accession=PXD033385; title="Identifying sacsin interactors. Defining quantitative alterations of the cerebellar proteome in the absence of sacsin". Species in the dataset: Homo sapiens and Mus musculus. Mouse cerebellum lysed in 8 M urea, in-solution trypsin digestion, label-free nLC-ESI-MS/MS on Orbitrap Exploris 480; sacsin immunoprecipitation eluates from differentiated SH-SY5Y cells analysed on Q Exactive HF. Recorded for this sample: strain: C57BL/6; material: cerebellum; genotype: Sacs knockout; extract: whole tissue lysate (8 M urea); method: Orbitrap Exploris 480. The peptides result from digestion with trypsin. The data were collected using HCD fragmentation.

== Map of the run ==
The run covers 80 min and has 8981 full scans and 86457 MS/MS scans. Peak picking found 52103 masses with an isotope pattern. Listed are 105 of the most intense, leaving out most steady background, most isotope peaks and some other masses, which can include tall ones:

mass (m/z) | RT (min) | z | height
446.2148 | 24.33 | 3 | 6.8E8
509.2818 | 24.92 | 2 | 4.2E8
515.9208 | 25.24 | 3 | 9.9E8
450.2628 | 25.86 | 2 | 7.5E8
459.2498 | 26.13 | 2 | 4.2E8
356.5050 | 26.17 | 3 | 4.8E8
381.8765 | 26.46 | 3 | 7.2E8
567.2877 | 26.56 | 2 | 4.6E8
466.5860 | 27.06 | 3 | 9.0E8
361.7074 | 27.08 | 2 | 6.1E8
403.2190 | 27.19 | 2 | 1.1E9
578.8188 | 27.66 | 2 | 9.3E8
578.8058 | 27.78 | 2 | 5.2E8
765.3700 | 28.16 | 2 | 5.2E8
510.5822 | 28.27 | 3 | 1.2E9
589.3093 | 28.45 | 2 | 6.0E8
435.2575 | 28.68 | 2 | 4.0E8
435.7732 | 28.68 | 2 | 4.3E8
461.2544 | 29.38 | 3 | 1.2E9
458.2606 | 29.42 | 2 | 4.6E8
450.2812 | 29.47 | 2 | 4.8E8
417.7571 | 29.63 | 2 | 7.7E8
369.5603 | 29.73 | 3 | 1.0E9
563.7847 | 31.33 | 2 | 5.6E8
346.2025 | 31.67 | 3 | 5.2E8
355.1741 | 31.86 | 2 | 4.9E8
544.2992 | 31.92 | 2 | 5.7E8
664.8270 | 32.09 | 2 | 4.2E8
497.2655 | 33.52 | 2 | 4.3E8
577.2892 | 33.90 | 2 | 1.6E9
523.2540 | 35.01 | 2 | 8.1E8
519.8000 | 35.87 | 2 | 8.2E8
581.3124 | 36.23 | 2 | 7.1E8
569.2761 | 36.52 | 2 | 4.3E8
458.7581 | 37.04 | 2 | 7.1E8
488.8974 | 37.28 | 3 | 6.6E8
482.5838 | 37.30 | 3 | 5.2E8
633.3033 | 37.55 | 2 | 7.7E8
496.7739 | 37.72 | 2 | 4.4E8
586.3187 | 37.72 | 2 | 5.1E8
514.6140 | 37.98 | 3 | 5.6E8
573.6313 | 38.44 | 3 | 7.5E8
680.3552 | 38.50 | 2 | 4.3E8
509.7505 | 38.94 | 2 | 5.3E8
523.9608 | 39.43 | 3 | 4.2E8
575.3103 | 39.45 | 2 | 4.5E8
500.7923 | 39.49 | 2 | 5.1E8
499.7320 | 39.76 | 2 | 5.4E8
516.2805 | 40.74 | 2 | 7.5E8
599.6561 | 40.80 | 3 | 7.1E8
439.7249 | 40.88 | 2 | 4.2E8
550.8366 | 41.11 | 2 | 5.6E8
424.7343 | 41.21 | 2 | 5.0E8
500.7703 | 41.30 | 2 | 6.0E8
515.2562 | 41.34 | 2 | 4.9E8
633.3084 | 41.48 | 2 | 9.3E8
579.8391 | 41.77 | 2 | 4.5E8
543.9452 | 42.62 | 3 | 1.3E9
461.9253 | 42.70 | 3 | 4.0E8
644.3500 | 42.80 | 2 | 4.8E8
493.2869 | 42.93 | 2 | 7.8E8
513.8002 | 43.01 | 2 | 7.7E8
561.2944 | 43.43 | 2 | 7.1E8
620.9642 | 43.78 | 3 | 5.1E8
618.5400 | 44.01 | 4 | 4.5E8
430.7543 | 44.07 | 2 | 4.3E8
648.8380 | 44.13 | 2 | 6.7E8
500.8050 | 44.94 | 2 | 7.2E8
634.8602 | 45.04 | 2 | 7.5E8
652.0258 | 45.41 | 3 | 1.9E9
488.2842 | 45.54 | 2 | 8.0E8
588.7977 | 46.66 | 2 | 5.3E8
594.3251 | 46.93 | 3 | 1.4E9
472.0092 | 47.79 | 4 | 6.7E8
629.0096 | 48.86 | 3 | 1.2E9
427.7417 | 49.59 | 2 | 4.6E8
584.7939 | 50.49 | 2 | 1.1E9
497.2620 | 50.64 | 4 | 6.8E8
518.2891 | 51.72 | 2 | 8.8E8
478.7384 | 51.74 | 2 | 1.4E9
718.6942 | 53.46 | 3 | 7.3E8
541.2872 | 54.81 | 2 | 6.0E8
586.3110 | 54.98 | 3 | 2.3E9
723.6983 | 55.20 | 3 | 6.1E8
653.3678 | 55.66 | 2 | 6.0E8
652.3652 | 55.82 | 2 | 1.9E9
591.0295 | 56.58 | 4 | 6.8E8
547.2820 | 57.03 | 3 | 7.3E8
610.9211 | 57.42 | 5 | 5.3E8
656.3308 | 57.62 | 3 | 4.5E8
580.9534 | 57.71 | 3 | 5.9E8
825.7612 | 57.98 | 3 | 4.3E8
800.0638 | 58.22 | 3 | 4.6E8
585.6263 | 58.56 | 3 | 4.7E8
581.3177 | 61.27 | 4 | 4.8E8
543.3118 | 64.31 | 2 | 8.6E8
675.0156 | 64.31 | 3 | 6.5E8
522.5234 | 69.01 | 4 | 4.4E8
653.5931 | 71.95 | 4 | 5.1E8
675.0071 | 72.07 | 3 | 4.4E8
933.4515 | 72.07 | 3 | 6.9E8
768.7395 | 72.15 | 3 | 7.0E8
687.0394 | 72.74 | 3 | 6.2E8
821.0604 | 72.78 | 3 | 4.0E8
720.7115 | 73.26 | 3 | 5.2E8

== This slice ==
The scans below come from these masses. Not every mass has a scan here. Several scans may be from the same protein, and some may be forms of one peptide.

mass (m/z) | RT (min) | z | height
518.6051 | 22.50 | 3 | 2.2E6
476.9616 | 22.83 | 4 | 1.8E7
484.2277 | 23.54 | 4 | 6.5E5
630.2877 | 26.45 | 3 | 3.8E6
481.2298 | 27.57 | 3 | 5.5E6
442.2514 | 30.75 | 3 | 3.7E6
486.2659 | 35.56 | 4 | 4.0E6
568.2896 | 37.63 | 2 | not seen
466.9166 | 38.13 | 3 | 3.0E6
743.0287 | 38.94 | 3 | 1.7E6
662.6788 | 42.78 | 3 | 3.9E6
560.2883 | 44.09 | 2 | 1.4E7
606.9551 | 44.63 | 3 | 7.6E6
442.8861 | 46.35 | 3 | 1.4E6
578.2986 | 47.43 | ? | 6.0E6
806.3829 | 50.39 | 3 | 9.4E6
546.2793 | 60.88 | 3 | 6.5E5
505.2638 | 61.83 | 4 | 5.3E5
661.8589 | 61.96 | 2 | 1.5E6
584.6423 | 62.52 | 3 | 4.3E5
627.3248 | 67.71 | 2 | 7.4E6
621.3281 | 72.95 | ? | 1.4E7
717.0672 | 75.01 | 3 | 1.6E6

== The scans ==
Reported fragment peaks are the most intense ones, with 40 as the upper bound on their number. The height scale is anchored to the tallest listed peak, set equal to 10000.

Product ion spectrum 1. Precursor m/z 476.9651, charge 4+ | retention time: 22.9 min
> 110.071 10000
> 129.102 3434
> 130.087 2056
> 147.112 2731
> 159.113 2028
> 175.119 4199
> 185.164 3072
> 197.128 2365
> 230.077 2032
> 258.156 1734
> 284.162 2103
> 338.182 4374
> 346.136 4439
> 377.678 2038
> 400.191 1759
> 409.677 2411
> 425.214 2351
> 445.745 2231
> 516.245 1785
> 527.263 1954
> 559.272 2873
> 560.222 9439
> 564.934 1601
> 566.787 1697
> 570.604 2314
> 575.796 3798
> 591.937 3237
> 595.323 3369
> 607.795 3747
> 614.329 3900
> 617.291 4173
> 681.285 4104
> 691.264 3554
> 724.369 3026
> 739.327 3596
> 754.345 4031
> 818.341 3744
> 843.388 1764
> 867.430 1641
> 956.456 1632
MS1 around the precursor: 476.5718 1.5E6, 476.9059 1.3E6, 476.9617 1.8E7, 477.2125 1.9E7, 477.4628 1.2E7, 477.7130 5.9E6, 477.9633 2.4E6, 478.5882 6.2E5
Leading candidate: MC[Carbamidomethyl]RQDPSVLHTEEM[Oxidation]R
Confidence: good
Source protein: Hsc70-interacting protein (St13, Q99L47)
Peak labels: imm(H) = 110.071 | y1 = 175.119 | y2-CH4SO = 258.156 | PSV internal = 284.162 | b5++ = 346.136 | y6-CH4SO++ = 377.678 | RQD internal = 400.191 | y6++ = 409.677 | y9++ = 559.272 | C[Carbamidomethyl]RQD internal = 560.222 | y10-CH4SO++ = 575.796 | y14+++ = 591.937 | y10++ = 607.795 | y5-CH4SO = 617.291 | y5 = 681.285 | b5 = 691.264 | y6-CH4SO = 754.345 | y6 = 818.341 | y7-CH4SO = 867.430

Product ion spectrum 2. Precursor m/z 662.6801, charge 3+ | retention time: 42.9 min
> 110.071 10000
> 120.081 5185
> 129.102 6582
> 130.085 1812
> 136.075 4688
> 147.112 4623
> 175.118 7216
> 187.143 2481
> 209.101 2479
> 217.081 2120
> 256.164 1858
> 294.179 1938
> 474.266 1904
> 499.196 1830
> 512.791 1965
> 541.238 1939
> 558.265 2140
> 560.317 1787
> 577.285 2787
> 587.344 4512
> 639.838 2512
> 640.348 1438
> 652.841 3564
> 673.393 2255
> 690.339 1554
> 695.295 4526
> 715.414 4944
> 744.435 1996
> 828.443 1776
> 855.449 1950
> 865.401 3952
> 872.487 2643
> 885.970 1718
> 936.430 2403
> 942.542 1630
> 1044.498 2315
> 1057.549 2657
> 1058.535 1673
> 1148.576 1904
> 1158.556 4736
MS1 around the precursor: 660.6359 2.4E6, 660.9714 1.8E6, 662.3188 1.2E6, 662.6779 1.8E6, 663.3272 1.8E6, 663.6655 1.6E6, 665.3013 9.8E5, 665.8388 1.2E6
Leading candidate: TDIVRENTDNIQLEVAR
Confidence: firm
Source protein: Adhesion G protein-coupled receptor L3 (Adgrl3, Q80TS3)
Peak labels: y1 = 175.118 | b2 = 217.081 | y5++ = 294.179 | y4 = 474.266 | y5 = 587.344 | y6 = 715.414 | y8 = 942.542 | b9 = 1044.498 | y9 = 1057.549 | b10 = 1158.556

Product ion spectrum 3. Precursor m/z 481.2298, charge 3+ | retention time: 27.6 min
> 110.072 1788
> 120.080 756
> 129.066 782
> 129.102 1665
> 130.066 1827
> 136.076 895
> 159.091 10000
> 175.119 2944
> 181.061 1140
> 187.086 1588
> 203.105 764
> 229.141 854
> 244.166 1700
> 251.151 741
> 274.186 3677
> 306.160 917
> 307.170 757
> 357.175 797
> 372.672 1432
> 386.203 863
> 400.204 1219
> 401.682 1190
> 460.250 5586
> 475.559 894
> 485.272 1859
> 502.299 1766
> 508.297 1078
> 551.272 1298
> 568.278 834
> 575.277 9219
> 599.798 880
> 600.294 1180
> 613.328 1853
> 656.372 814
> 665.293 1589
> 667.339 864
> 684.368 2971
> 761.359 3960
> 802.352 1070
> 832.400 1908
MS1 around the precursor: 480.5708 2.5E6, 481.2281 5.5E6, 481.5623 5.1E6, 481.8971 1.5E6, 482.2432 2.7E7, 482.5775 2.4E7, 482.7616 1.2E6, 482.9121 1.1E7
Leading candidate: QDPSVLHTEEMR
Confidence: firm
Source protein: Hsc70-interacting protein (St13, Q99L47) (or a close relative)
Peak labels: imm(H) = 110.072 | y1 = 175.119 | y2 = 306.160 | y10+++ = 400.204 | y6++ = 401.682 | precursor-NH3+++ = 475.559 | y9++ = 551.272 | y10++ = 599.798 | y5 = 665.293 | y6 = 802.352

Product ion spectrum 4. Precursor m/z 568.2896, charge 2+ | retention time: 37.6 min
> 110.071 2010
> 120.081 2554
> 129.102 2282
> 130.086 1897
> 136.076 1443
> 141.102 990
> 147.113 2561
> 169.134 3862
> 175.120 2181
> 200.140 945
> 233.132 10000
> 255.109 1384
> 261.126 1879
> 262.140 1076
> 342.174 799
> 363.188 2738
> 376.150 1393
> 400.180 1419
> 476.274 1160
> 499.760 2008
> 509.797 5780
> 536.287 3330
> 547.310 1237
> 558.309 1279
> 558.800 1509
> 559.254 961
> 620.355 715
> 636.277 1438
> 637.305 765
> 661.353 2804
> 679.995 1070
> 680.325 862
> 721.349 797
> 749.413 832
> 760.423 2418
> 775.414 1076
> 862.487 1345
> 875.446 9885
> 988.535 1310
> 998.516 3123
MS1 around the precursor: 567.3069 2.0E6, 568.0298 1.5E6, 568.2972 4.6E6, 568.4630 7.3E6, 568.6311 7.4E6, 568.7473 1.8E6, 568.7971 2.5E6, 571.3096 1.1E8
Leading candidate: M[Oxidation]IDVNALTDK
Confidence: good
Source protein: Xaa-Pro aminopeptidase 1 (Xpnpep1, Q6P1B1)
Peak labels: y1-H2O = 129.102 | y1-NH3 = 130.086 | y1 = 147.113 | a2 = 233.132 | b2 = 261.126 | y2 = 262.140 | y3 = 363.188 | b3 = 376.150 | DVNA internal = 400.180 | y4 = 476.274 | precursor-CH4SO++ = 536.287 | y5 = 547.310 | y6 = 661.353 | y7 = 760.423 | y8 = 875.446 | y9 = 988.535

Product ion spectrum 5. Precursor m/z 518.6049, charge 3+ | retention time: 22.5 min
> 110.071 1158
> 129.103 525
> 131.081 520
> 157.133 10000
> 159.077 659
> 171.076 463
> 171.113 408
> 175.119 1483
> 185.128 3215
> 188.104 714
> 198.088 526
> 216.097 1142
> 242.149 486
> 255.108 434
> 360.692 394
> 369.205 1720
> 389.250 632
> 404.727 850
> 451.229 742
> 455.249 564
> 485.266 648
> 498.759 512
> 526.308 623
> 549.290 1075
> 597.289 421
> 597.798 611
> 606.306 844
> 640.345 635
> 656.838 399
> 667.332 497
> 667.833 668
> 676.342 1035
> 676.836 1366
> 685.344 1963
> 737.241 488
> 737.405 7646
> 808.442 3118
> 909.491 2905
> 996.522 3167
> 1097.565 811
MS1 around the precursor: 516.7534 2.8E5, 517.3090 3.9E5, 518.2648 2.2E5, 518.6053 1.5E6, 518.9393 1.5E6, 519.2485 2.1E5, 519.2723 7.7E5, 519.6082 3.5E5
Leading candidate: ALGTNTSTAPNHTLR
Confidence: firm
Source protein: E3 SUMO-protein ligase RanBP2 (Ranbp2, Q9ERU9)
Peak labels: imm(H) = 110.071 | GT-CO internal = 131.081 | a2 = 157.133 | GT internal = 159.077 | LG internal = 171.113 | y1 = 175.119 | b2 = 185.128 | TN-CO internal = 188.104 | TN-H2O internal = 198.088 | TN internal = 216.097 | b3 = 242.149 | y6-NH3++ = 360.692 | y6++ = 369.205 | y3 = 389.250 | y7++ = 404.727 | y8++ = 455.249 | y9++ = 498.759 | y4 = 526.308 | y10++ = 549.290 | y11-NH3++ = 597.798 | y11++ = 606.306 | y5 = 640.345 | y12++ = 656.838 | y13-H2O++ = 676.342 | y13-NH3++ = 676.836 | y13++ = 685.344 | y6 = 737.405 | y7 = 808.442 | y8 = 909.491 | y9 = 996.522 | y10 = 1097.565

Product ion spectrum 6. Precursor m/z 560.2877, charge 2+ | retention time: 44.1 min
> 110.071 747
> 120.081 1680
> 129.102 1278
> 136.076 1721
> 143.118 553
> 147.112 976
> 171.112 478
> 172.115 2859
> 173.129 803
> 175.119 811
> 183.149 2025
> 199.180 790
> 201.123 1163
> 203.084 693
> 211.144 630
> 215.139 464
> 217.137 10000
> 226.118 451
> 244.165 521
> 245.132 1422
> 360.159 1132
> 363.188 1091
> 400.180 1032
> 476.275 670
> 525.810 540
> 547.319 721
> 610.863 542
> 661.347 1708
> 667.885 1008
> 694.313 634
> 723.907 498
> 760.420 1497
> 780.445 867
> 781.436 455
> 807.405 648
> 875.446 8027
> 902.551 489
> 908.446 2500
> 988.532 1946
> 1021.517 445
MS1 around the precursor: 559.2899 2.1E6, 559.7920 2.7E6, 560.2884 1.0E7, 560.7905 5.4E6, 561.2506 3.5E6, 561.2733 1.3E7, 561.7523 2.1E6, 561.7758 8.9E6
Compared with scan 4, the neutral mass is about 16.00 Da lighter. Shared peaks include scan 4's y1, y3, y4, y6, y7, y8 and y9.
Leading candidate: MIDVNALTDK
Confidence: firm
Source protein: Xaa-Pro aminopeptidase 1 (Xpnpep1, Q6P1B1)
Peak labels: y1-H2O = 129.102 | y1 = 147.112 | LT internal = 215.139 | a2 = 217.137 | b2 = 245.132 | b3 = 360.159 | y3 = 363.188 | DVNA internal = 400.180 | y4 = 476.275 | y6 = 661.347 | y7 = 760.420 | y8 = 875.446 | y9 = 988.532

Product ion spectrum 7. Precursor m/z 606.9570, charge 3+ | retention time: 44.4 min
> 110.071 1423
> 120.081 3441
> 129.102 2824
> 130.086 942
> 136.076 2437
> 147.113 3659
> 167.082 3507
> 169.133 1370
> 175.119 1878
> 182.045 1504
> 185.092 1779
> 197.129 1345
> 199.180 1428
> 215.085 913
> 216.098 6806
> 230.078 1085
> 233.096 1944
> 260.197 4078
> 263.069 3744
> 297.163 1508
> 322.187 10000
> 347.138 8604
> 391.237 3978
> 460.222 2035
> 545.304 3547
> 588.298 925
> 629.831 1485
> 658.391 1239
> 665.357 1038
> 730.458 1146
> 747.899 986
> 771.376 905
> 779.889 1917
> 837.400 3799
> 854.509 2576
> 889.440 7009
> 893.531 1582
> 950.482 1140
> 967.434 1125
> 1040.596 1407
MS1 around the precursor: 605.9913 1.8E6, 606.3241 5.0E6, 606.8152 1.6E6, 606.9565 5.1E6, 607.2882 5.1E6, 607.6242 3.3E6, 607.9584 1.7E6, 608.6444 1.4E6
Leading candidate: EMNDAAM[Oxidation]FYTNRVLK
Confidence: firm
Source protein: Adenylyl cyclase-associated protein 1 (Cap1, P40124)
Peak labels: imm(F) = 120.081 | y1-H2O = 129.102 | y1-NH3 = 130.086 | imm(Y) = 136.076 | y1 = 147.113 | a2 = 233.096 | y2 = 260.197 | a3 = 347.138 | y10++ = 629.831 | y11++ = 665.357 | y6 = 730.458 | y13-NH3++ = 771.376 | y13++ = 779.889 | y7 = 893.531 | y8 = 1040.596

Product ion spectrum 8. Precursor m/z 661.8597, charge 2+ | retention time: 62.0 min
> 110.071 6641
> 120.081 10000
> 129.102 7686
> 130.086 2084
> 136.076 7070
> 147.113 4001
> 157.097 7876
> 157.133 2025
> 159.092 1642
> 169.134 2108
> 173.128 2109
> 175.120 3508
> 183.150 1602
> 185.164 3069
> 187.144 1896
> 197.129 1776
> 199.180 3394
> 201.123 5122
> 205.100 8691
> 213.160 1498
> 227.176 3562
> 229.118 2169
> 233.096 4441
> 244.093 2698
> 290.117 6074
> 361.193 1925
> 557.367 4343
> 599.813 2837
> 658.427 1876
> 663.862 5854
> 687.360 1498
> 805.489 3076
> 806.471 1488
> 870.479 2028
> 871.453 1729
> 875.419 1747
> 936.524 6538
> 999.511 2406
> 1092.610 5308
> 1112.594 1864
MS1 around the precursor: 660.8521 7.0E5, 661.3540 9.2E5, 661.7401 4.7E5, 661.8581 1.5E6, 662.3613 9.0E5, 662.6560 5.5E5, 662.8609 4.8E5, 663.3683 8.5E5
Leading candidate: GMVTDKYGKPVK
Confidence: tentative
Source protein: Carboxypeptidase Z (Cpz, Q8R4V4), if the peptide is right
Peak labels: y1-H2O = 129.102 | y1-NH3 = 130.086 | imm(Y) = 136.076 | y1 = 147.113

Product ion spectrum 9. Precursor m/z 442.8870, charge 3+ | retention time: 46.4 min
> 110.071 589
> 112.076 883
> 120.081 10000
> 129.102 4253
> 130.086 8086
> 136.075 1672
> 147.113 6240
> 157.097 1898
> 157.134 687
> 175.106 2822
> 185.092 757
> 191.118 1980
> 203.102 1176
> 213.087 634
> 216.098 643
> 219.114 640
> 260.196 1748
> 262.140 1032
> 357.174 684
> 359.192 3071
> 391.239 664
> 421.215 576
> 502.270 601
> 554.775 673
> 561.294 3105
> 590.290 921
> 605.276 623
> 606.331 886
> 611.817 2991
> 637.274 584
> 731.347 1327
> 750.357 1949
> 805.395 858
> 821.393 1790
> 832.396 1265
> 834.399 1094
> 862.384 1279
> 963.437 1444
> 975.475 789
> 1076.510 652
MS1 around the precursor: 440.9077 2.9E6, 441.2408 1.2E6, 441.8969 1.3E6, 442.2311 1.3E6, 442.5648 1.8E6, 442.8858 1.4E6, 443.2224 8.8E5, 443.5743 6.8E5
Leading candidate: FAIYRW[Oxidation]DPDK
Confidence: fair
Source protein: Succinate dehydrogenase [ubiquinone] iron-sulfur subunit, mitochondrial (Sdhb, Q9CQA3), if the peptide is right
Peak labels: imm(F) = 120.081 | y1-H2O = 129.102 | y1-NH3 = 130.086 | imm(Y) = 136.075 | y1 = 147.113 | DP-CO internal = 185.092 | a2 = 191.118 | DP internal = 213.087 | b2 = 219.114 | y2 = 262.140 | y3 = 359.192 | y8++ = 554.775 | y9++ = 590.290 | YRW[Oxidation]D internal = 637.274 | y6 = 832.396

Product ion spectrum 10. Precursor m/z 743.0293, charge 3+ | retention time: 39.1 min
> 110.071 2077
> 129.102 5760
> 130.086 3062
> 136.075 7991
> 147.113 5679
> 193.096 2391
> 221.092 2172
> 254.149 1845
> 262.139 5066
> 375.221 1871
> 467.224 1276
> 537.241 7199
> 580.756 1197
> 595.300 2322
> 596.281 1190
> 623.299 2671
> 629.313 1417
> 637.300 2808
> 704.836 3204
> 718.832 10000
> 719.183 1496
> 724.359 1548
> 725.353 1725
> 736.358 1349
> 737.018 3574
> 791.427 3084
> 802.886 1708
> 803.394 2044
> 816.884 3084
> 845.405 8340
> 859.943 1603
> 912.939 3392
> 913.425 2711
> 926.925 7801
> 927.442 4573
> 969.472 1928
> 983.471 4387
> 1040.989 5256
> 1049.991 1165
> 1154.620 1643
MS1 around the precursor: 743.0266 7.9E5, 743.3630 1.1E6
Leading candidate: GRSDRGSGQGDSLYPVGYLDK
Confidence: firm
Source protein: ER membrane protein complex subunit 4 (Emc4, Q9CZX9)
Peak labels: y1-H2O = 129.102 | y1-NH3 = 130.086 | imm(Y) = 136.075 | y1 = 147.113 | GY-CO internal = 193.096 | GY internal = 221.092 | PVG internal = 254.149 | y2 = 262.139 | y3 = 375.221 | b11++ = 537.241 | b12++ = 580.756 | y5 = 595.300 | b6 = 629.313 | b13++ = 637.300 | b14++ = 718.832 | precursor-H2O+++ = 737.018 | y7 = 791.427 | b16++ = 816.884 | b17++ = 845.405 | b18++ = 926.925 | b19++ = 983.471 | b20++ = 1040.989 | y10 = 1154.620

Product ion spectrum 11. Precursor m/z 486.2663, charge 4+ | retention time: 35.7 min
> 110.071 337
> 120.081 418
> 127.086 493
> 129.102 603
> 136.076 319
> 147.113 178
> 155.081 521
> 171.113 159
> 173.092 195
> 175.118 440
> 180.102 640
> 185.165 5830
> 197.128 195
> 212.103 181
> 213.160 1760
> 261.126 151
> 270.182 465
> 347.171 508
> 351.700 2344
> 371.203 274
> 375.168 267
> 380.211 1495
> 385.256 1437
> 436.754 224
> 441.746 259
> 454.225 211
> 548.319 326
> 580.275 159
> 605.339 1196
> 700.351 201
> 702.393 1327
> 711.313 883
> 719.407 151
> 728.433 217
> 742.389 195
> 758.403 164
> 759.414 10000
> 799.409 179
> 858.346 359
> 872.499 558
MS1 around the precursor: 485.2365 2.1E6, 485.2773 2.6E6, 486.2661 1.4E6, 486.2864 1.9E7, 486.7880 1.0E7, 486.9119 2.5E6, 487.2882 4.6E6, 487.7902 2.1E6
Leading candidate: unknown
Some peaks fit a peptide that may have been co-isolated: VIGPGYPIR/2 at m/z 486.29, with y1 = 175.118 | b2 = 213.160 | b3 = 270.182 | y3 = 385.256 | y4 = 548.319 | y5 = 605.339 | y6 = 702.393 | y7 = 759.414 | y8 = 872.499

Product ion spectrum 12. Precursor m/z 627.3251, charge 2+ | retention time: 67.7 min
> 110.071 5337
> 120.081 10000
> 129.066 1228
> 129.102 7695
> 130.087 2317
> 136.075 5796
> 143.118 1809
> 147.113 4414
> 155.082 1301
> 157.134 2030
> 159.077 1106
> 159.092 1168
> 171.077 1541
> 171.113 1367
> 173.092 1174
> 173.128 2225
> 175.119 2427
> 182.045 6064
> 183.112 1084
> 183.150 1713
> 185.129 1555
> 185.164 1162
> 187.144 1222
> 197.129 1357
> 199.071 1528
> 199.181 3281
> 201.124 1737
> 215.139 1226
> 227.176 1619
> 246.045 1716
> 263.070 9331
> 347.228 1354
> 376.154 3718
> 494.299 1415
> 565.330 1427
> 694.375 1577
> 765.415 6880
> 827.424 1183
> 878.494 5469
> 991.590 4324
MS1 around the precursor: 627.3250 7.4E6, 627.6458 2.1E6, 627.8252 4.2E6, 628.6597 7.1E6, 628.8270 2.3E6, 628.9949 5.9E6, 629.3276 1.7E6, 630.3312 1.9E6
Leading candidate: DM[Oxidation]LLAEAFSLK
Confidence: firm
Source protein: Unconventional myosin-XVIIIa (Myo18a, Q9JMH9)
Peak labels: imm(F) = 120.081 | y1-H2O = 129.102 | y1-NH3 = 130.087 | y1 = 147.113 | LA-CO internal = 157.134 | SL-CO internal = 173.128 | SL-H2O internal = 183.112 | LA internal = 185.129 | b2-CH4SO = 199.071 | LL-CO internal = 199.181 | SL internal = 201.124 | LL internal = 227.176 | b2 = 263.070 | y3 = 347.228 | b3 = 376.154 | y4 = 494.299 | y5 = 565.330 | y6 = 694.375 | y7 = 765.415 | y8 = 878.494 | y9 = 991.590

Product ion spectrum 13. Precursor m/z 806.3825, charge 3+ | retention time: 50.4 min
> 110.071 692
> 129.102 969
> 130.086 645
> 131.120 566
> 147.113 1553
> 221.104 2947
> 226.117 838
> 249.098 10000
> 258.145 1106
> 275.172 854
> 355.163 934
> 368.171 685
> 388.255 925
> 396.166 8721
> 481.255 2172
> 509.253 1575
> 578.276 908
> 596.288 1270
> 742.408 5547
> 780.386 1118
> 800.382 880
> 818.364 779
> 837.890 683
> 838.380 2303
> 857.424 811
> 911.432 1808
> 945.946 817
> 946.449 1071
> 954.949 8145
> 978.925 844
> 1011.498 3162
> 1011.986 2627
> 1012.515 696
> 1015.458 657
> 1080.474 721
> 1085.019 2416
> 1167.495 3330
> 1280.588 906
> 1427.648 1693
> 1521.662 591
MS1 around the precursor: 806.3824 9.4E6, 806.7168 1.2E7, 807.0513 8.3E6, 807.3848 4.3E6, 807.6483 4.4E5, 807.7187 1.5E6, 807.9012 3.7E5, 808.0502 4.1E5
Leading candidate: [Gln->pyro-Glu]-QHFISFDSDRSGTVDPQELQK
Confidence: firm
Source protein: Sorcin (Sri, Q6P069)
Peak labels: imm(H) = 110.071 | y1-H2O = 129.102 | y1-NH3 = 130.086 | y1 = 147.113 | a2 = 221.104 | PQ internal = 226.117 | b2 = 249.098 | y2-NH3 = 258.145 | y2 = 275.172 | PQE internal = 355.163 | a3 = 368.171 | y3 = 388.255 | b3 = 396.166 | a4 = 481.255 | b4 = 509.253 | b5-H2O = 578.276 | b5 = 596.288 | y6 = 742.408 | y14++ = 780.386 | precursor-H2O+++ = 800.382 | y15++ = 837.890 | b15++ = 838.380 | y7 = 857.424 | y16++ = 911.432 | y17-H2O++ = 945.946 | y17-NH3++ = 946.449 | y17++ = 954.949 | y18++ = 1011.498 | b18++ = 1015.458 | y19++ = 1085.019

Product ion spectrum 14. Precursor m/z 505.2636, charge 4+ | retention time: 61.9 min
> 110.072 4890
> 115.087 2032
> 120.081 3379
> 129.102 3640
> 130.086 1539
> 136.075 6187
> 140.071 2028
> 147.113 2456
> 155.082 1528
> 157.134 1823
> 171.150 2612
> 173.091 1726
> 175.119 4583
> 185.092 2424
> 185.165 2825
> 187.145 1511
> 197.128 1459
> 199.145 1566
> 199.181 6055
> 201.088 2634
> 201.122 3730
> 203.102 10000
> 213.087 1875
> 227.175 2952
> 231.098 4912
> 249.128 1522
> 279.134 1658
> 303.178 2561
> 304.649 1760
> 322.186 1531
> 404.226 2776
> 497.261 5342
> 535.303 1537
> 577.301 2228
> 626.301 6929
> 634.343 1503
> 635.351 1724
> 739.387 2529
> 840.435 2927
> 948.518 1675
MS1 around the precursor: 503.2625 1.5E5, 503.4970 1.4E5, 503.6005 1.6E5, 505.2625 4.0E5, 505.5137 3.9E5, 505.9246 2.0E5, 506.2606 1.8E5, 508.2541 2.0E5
Leading candidate: TEAEIAHIALETLEGHQR
Confidence: good
Source protein: Flotillin-1 (Flot1, O08917)
Peak labels: imm(H) = 110.072 | EA-CO internal = 173.091 | y1 = 175.119 | EA internal = 201.088 | a2 = 203.102 | b2-H2O = 213.087 | b2 = 231.098 | y2 = 303.178 | y5-H2O++ = 304.649 | IAH internal = 322.186 | y4 = 497.261 | y10++ = 577.301 | y5 = 626.301 | y6 = 739.387 | y7 = 840.435

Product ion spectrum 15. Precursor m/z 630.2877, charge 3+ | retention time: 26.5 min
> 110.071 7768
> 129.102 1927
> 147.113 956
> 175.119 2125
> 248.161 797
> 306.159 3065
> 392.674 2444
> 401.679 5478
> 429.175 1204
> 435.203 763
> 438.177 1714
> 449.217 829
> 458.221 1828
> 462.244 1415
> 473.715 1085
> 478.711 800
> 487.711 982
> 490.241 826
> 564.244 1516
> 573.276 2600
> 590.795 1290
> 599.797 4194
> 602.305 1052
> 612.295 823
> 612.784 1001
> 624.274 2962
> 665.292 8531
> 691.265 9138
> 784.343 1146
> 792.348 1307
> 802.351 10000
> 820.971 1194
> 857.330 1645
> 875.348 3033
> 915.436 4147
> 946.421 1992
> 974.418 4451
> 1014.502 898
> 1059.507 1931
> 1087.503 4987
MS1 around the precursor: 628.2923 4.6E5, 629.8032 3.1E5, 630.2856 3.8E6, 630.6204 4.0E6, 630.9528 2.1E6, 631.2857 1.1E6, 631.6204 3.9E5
Relative to scan 1, this peptide measures about 15.99 Da lighter. Shared peaks include scan 1's b5 and y1. Moved by the same mass, divided by the ion's charge: that scan's y5 to 665.292, y6 to 802.351, y6++ to 401.679, y10++ to 599.797.
Leading candidate: MC[Carbamidomethyl]RQDPSVLHTEEMR
Confidence: firm
Source protein: Hsc70-interacting protein (St13, Q99L47)
Peak labels: imm(H) = 110.071 | y1 = 175.119 | y2 = 306.159 | y6-H2O++ = 392.674 | y6++ = 401.679 | b7-H2O++ = 429.175 | y3 = 435.203 | b7++ = 438.177 | y7-H2O++ = 449.217 | y7++ = 458.221 | b8-H2O++ = 478.711 | b8++ = 487.711 | y4 = 564.244 | y10-H2O++ = 590.795 | y10++ = 599.797 | b10++ = 612.784 | y5 = 665.292 | b5 = 691.265 | y6-H2O = 784.343 | b13++ = 792.348 | y6 = 802.351 | b7 = 875.348 | y7 = 915.436 | a8 = 946.421 | b8 = 974.418 | y8 = 1014.502 | a9 = 1059.507 | b9 = 1087.503

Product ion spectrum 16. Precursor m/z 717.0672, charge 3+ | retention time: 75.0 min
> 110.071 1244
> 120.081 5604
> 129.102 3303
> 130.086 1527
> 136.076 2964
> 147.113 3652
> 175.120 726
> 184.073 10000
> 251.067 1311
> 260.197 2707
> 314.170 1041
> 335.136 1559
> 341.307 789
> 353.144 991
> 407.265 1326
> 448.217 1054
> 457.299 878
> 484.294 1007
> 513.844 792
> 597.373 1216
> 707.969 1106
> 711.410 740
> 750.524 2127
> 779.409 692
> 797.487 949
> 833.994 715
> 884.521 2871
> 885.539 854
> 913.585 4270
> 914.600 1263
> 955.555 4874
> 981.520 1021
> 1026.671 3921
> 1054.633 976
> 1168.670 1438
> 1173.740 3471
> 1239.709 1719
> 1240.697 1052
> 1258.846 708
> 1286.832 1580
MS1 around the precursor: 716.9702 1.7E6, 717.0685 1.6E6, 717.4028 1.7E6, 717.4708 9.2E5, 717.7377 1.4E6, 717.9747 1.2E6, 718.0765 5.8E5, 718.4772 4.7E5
Leading candidate: EGPSLAELLANVASSILSHIK
Confidence: firm
Source protein: Vacuolar protein sorting-associated protein 51 homolog (Vps51, Q3UVL4)
Peak labels: imm(H) = 110.071 | y1-H2O = 129.102 | y1-NH3 = 130.086 | y1 = 147.113 | y2 = 260.197 | LAE internal = 314.170 | b4-H2O = 353.144 | y4 = 484.294 | y5 = 597.373 | y7 = 797.487 | y8 = 884.521 | y9 = 955.555 | b10 = 981.520 | y10 = 1054.633 | y11 = 1168.670 | y12 = 1239.709

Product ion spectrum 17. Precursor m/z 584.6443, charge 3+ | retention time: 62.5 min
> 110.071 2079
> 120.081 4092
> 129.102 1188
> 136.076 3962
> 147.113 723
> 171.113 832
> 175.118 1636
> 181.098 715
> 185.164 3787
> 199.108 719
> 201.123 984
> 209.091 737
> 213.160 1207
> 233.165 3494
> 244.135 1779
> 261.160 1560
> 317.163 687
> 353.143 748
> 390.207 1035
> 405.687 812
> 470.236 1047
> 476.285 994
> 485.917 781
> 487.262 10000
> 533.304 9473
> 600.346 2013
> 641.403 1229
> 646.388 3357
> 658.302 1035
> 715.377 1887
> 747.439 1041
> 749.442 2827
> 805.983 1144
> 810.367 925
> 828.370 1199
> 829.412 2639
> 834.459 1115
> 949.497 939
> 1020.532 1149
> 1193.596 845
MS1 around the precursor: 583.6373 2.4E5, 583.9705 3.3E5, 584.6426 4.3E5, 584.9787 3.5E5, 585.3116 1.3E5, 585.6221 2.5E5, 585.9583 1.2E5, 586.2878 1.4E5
Leading candidate: LFPTSSVADSTLGSLTR
Confidence: firm
Source protein: Regulating synaptic membrane exocytosis protein 3 (Rims3, Q80U57)
Peak labels: imm(F) = 120.081 | y1 = 175.118 | a2 = 233.165 | b2 = 261.160 | y4 = 476.285 | y5 = 533.304 | y6 = 646.388 | y7 = 747.439 | y8 = 834.459 | y9 = 949.497 | y10 = 1020.532

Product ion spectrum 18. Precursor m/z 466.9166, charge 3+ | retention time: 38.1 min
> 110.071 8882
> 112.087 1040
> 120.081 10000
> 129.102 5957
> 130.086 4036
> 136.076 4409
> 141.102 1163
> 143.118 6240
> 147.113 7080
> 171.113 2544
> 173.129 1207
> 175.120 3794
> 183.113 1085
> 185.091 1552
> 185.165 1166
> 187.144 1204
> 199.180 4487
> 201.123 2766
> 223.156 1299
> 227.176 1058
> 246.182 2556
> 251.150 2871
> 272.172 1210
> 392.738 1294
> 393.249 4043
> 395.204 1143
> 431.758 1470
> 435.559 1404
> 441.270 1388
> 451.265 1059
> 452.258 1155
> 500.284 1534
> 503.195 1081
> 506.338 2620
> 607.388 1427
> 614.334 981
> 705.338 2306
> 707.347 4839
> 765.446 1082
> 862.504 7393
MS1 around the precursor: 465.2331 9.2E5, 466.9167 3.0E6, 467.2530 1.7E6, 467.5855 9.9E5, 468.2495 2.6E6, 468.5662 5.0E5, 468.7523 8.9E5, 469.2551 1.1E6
Leading candidate: NGDLHPSATLFVK
Confidence: firm
Source protein: 1-phosphatidylinositol 4,5-bisphosphate phosphodiesterase delta-1 (Plcd1, Q8R3B1)
Peak labels: imm(H) = 110.071 | imm(F) = 120.081 | y1-H2O = 129.102 | y1-NH3 = 130.086 | y1 = 147.113 | PS internal = 185.091 | LH-CO internal = 223.156 | y2 = 246.182 | LH internal = 251.150 | y3 = 393.249 | y8++ = 431.758 | y9++ = 500.284 | y4 = 506.338 | y5 = 607.388 | y11++ = 614.334 | y7 = 765.446 | y8 = 862.504

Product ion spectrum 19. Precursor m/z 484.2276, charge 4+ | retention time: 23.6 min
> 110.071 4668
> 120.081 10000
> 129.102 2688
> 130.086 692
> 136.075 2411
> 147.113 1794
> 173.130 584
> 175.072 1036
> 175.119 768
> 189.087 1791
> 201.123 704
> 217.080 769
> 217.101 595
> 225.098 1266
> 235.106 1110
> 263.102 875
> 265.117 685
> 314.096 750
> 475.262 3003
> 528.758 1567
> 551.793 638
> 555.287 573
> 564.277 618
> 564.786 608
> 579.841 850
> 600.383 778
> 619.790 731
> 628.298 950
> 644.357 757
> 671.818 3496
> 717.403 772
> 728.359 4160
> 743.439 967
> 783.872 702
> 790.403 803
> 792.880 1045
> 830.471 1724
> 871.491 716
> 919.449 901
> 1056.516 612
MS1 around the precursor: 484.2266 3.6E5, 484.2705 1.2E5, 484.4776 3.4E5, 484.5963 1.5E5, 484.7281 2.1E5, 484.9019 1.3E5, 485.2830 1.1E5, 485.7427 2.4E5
Leading candidate: FDSELSQAHEETQREK
Confidence: firm
Source protein: Unconventional myosin-XVIIIa (Myo18a, Q9JMH9)
Peak labels: imm(H) = 110.071 | imm(F) = 120.081 | y1-H2O = 129.102 | y1-NH3 = 130.086 | y1 = 147.113 | LS-CO internal = 173.130 | SE-CO internal = 189.087 | LS internal = 201.123 | SE internal = 217.080 | a2 = 235.106 | b2 = 263.102 | y8++ = 528.758 | y9++ = 564.277 | y10-NH3++ = 619.790 | y10++ = 628.298 | y11++ = 671.818 | y12++ = 728.359 | y13-H2O++ = 783.872 | y6 = 790.403 | y13++ = 792.880 | y7 = 919.449 | y8 = 1056.516

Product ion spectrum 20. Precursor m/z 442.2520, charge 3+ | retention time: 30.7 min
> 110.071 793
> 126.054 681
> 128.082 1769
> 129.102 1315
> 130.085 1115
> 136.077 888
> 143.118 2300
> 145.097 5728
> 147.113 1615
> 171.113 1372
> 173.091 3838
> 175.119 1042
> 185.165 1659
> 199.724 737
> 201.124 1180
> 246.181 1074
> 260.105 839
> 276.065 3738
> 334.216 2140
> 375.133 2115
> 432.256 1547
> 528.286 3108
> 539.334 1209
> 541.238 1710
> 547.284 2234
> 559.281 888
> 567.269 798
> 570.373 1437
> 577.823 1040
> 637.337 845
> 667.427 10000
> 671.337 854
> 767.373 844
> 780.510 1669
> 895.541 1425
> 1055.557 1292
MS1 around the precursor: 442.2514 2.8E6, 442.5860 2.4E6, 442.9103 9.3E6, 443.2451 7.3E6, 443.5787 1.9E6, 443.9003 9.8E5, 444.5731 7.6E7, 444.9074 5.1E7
Leading candidate: VAVC[Carbamidomethyl]DIPPRGLK
Confidence: firm
Source protein: Tubulin beta-3 chain (Tubb3, Q9ERD7) (or a close relative)
Peak labels: y1-H2O = 129.102 | y1-NH3 = 130.085 | a2 = 143.118 | y1 = 147.113 | b2 = 171.113 | VC[Carbamidomethyl] internal = 260.105 | C[Carbamidomethyl]D internal = 276.065 | y6++ = 334.216 | VC[Carbamidomethyl]D internal = 375.133 | y9++ = 528.286 | y5 = 570.373 | y10++ = 577.823 | y6 = 667.427 | y7 = 780.510 | y8 = 895.541

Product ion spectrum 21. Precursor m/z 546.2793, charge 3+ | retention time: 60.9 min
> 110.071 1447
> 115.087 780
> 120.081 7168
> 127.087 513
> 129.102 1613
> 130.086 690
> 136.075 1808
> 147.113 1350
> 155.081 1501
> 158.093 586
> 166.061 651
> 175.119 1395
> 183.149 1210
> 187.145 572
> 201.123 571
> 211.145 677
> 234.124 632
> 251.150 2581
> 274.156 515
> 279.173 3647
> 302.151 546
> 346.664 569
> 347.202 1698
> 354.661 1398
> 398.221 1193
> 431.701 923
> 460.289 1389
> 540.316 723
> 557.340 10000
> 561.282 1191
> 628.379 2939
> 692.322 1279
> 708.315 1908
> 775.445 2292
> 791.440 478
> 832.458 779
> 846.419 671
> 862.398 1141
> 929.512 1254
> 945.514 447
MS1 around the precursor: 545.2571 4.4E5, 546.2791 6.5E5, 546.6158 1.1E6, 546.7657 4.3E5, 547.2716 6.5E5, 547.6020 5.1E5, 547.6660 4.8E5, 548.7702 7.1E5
Leading candidate: unassigned

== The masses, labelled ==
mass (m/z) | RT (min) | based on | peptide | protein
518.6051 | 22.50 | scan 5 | ALGTNTSTAPNHTLR | Ranbp2
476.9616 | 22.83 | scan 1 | MC[Carbamidomethyl]RQDPSVLHTEEM[Oxidation]R | St13
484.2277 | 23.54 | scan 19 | FDSELSQAHEETQREK | Myo18a
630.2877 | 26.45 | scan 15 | MC[Carbamidomethyl]RQDPSVLHTEEMR | St13
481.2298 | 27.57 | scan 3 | QDPSVLHTEEMR | St13 (or a close relative)
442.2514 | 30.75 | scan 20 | VAVC[Carbamidomethyl]DIPPRGLK | Tubb3 (or a close relative)
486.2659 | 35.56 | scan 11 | unlabelled | -
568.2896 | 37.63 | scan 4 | M[Oxidation]IDVNALTDK | Xpnpep1
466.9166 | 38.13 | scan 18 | NGDLHPSATLFVK | Plcd1
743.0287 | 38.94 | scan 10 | GRSDRGSGQGDSLYPVGYLDK | Emc4
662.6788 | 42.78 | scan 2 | TDIVRENTDNIQLEVAR | Adgrl3
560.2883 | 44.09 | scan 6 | MIDVNALTDK | Xpnpep1
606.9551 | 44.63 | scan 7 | EMNDAAM[Oxidation]FYTNRVLK | Cap1
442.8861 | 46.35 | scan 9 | FAIYRW[Oxidation]DPDK (uncertain) | Sdhb, if the peptide is right
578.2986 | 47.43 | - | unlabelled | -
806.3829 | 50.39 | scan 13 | [Gln->pyro-Glu]-QHFISFDSDRSGTVDPQELQK | Sri
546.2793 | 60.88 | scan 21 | unlabelled | -
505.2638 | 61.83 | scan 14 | TEAEIAHIALETLEGHQR | Flot1
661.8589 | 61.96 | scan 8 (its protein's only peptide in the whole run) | GMVTDKYGKPVK (only a guess) | Cpz, if the peptide is right (rests on one peptide)
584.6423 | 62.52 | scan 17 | LFPTSSVADSTLGSLTR | Rims3
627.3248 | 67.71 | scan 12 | DM[Oxidation]LLAEAFSLK | Myo18a
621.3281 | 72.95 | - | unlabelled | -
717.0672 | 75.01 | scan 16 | EGPSLAELLANVASSILSHIK | Vps51

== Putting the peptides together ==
- Scans 1, 3 and 15: 2 peptides of Hsc70-interacting protein (St13, Q99L47). These scans cover residues 15-29 of its 371 residues. 1 of the peptides could also come from a close relative.
- Scans 12 and 19: 2 peptides of Unconventional myosin-XVIIIa (Myo18a, Q9JMH9). These scans cover residues 1459-1474 and 1485-1495 of its 2050 residues.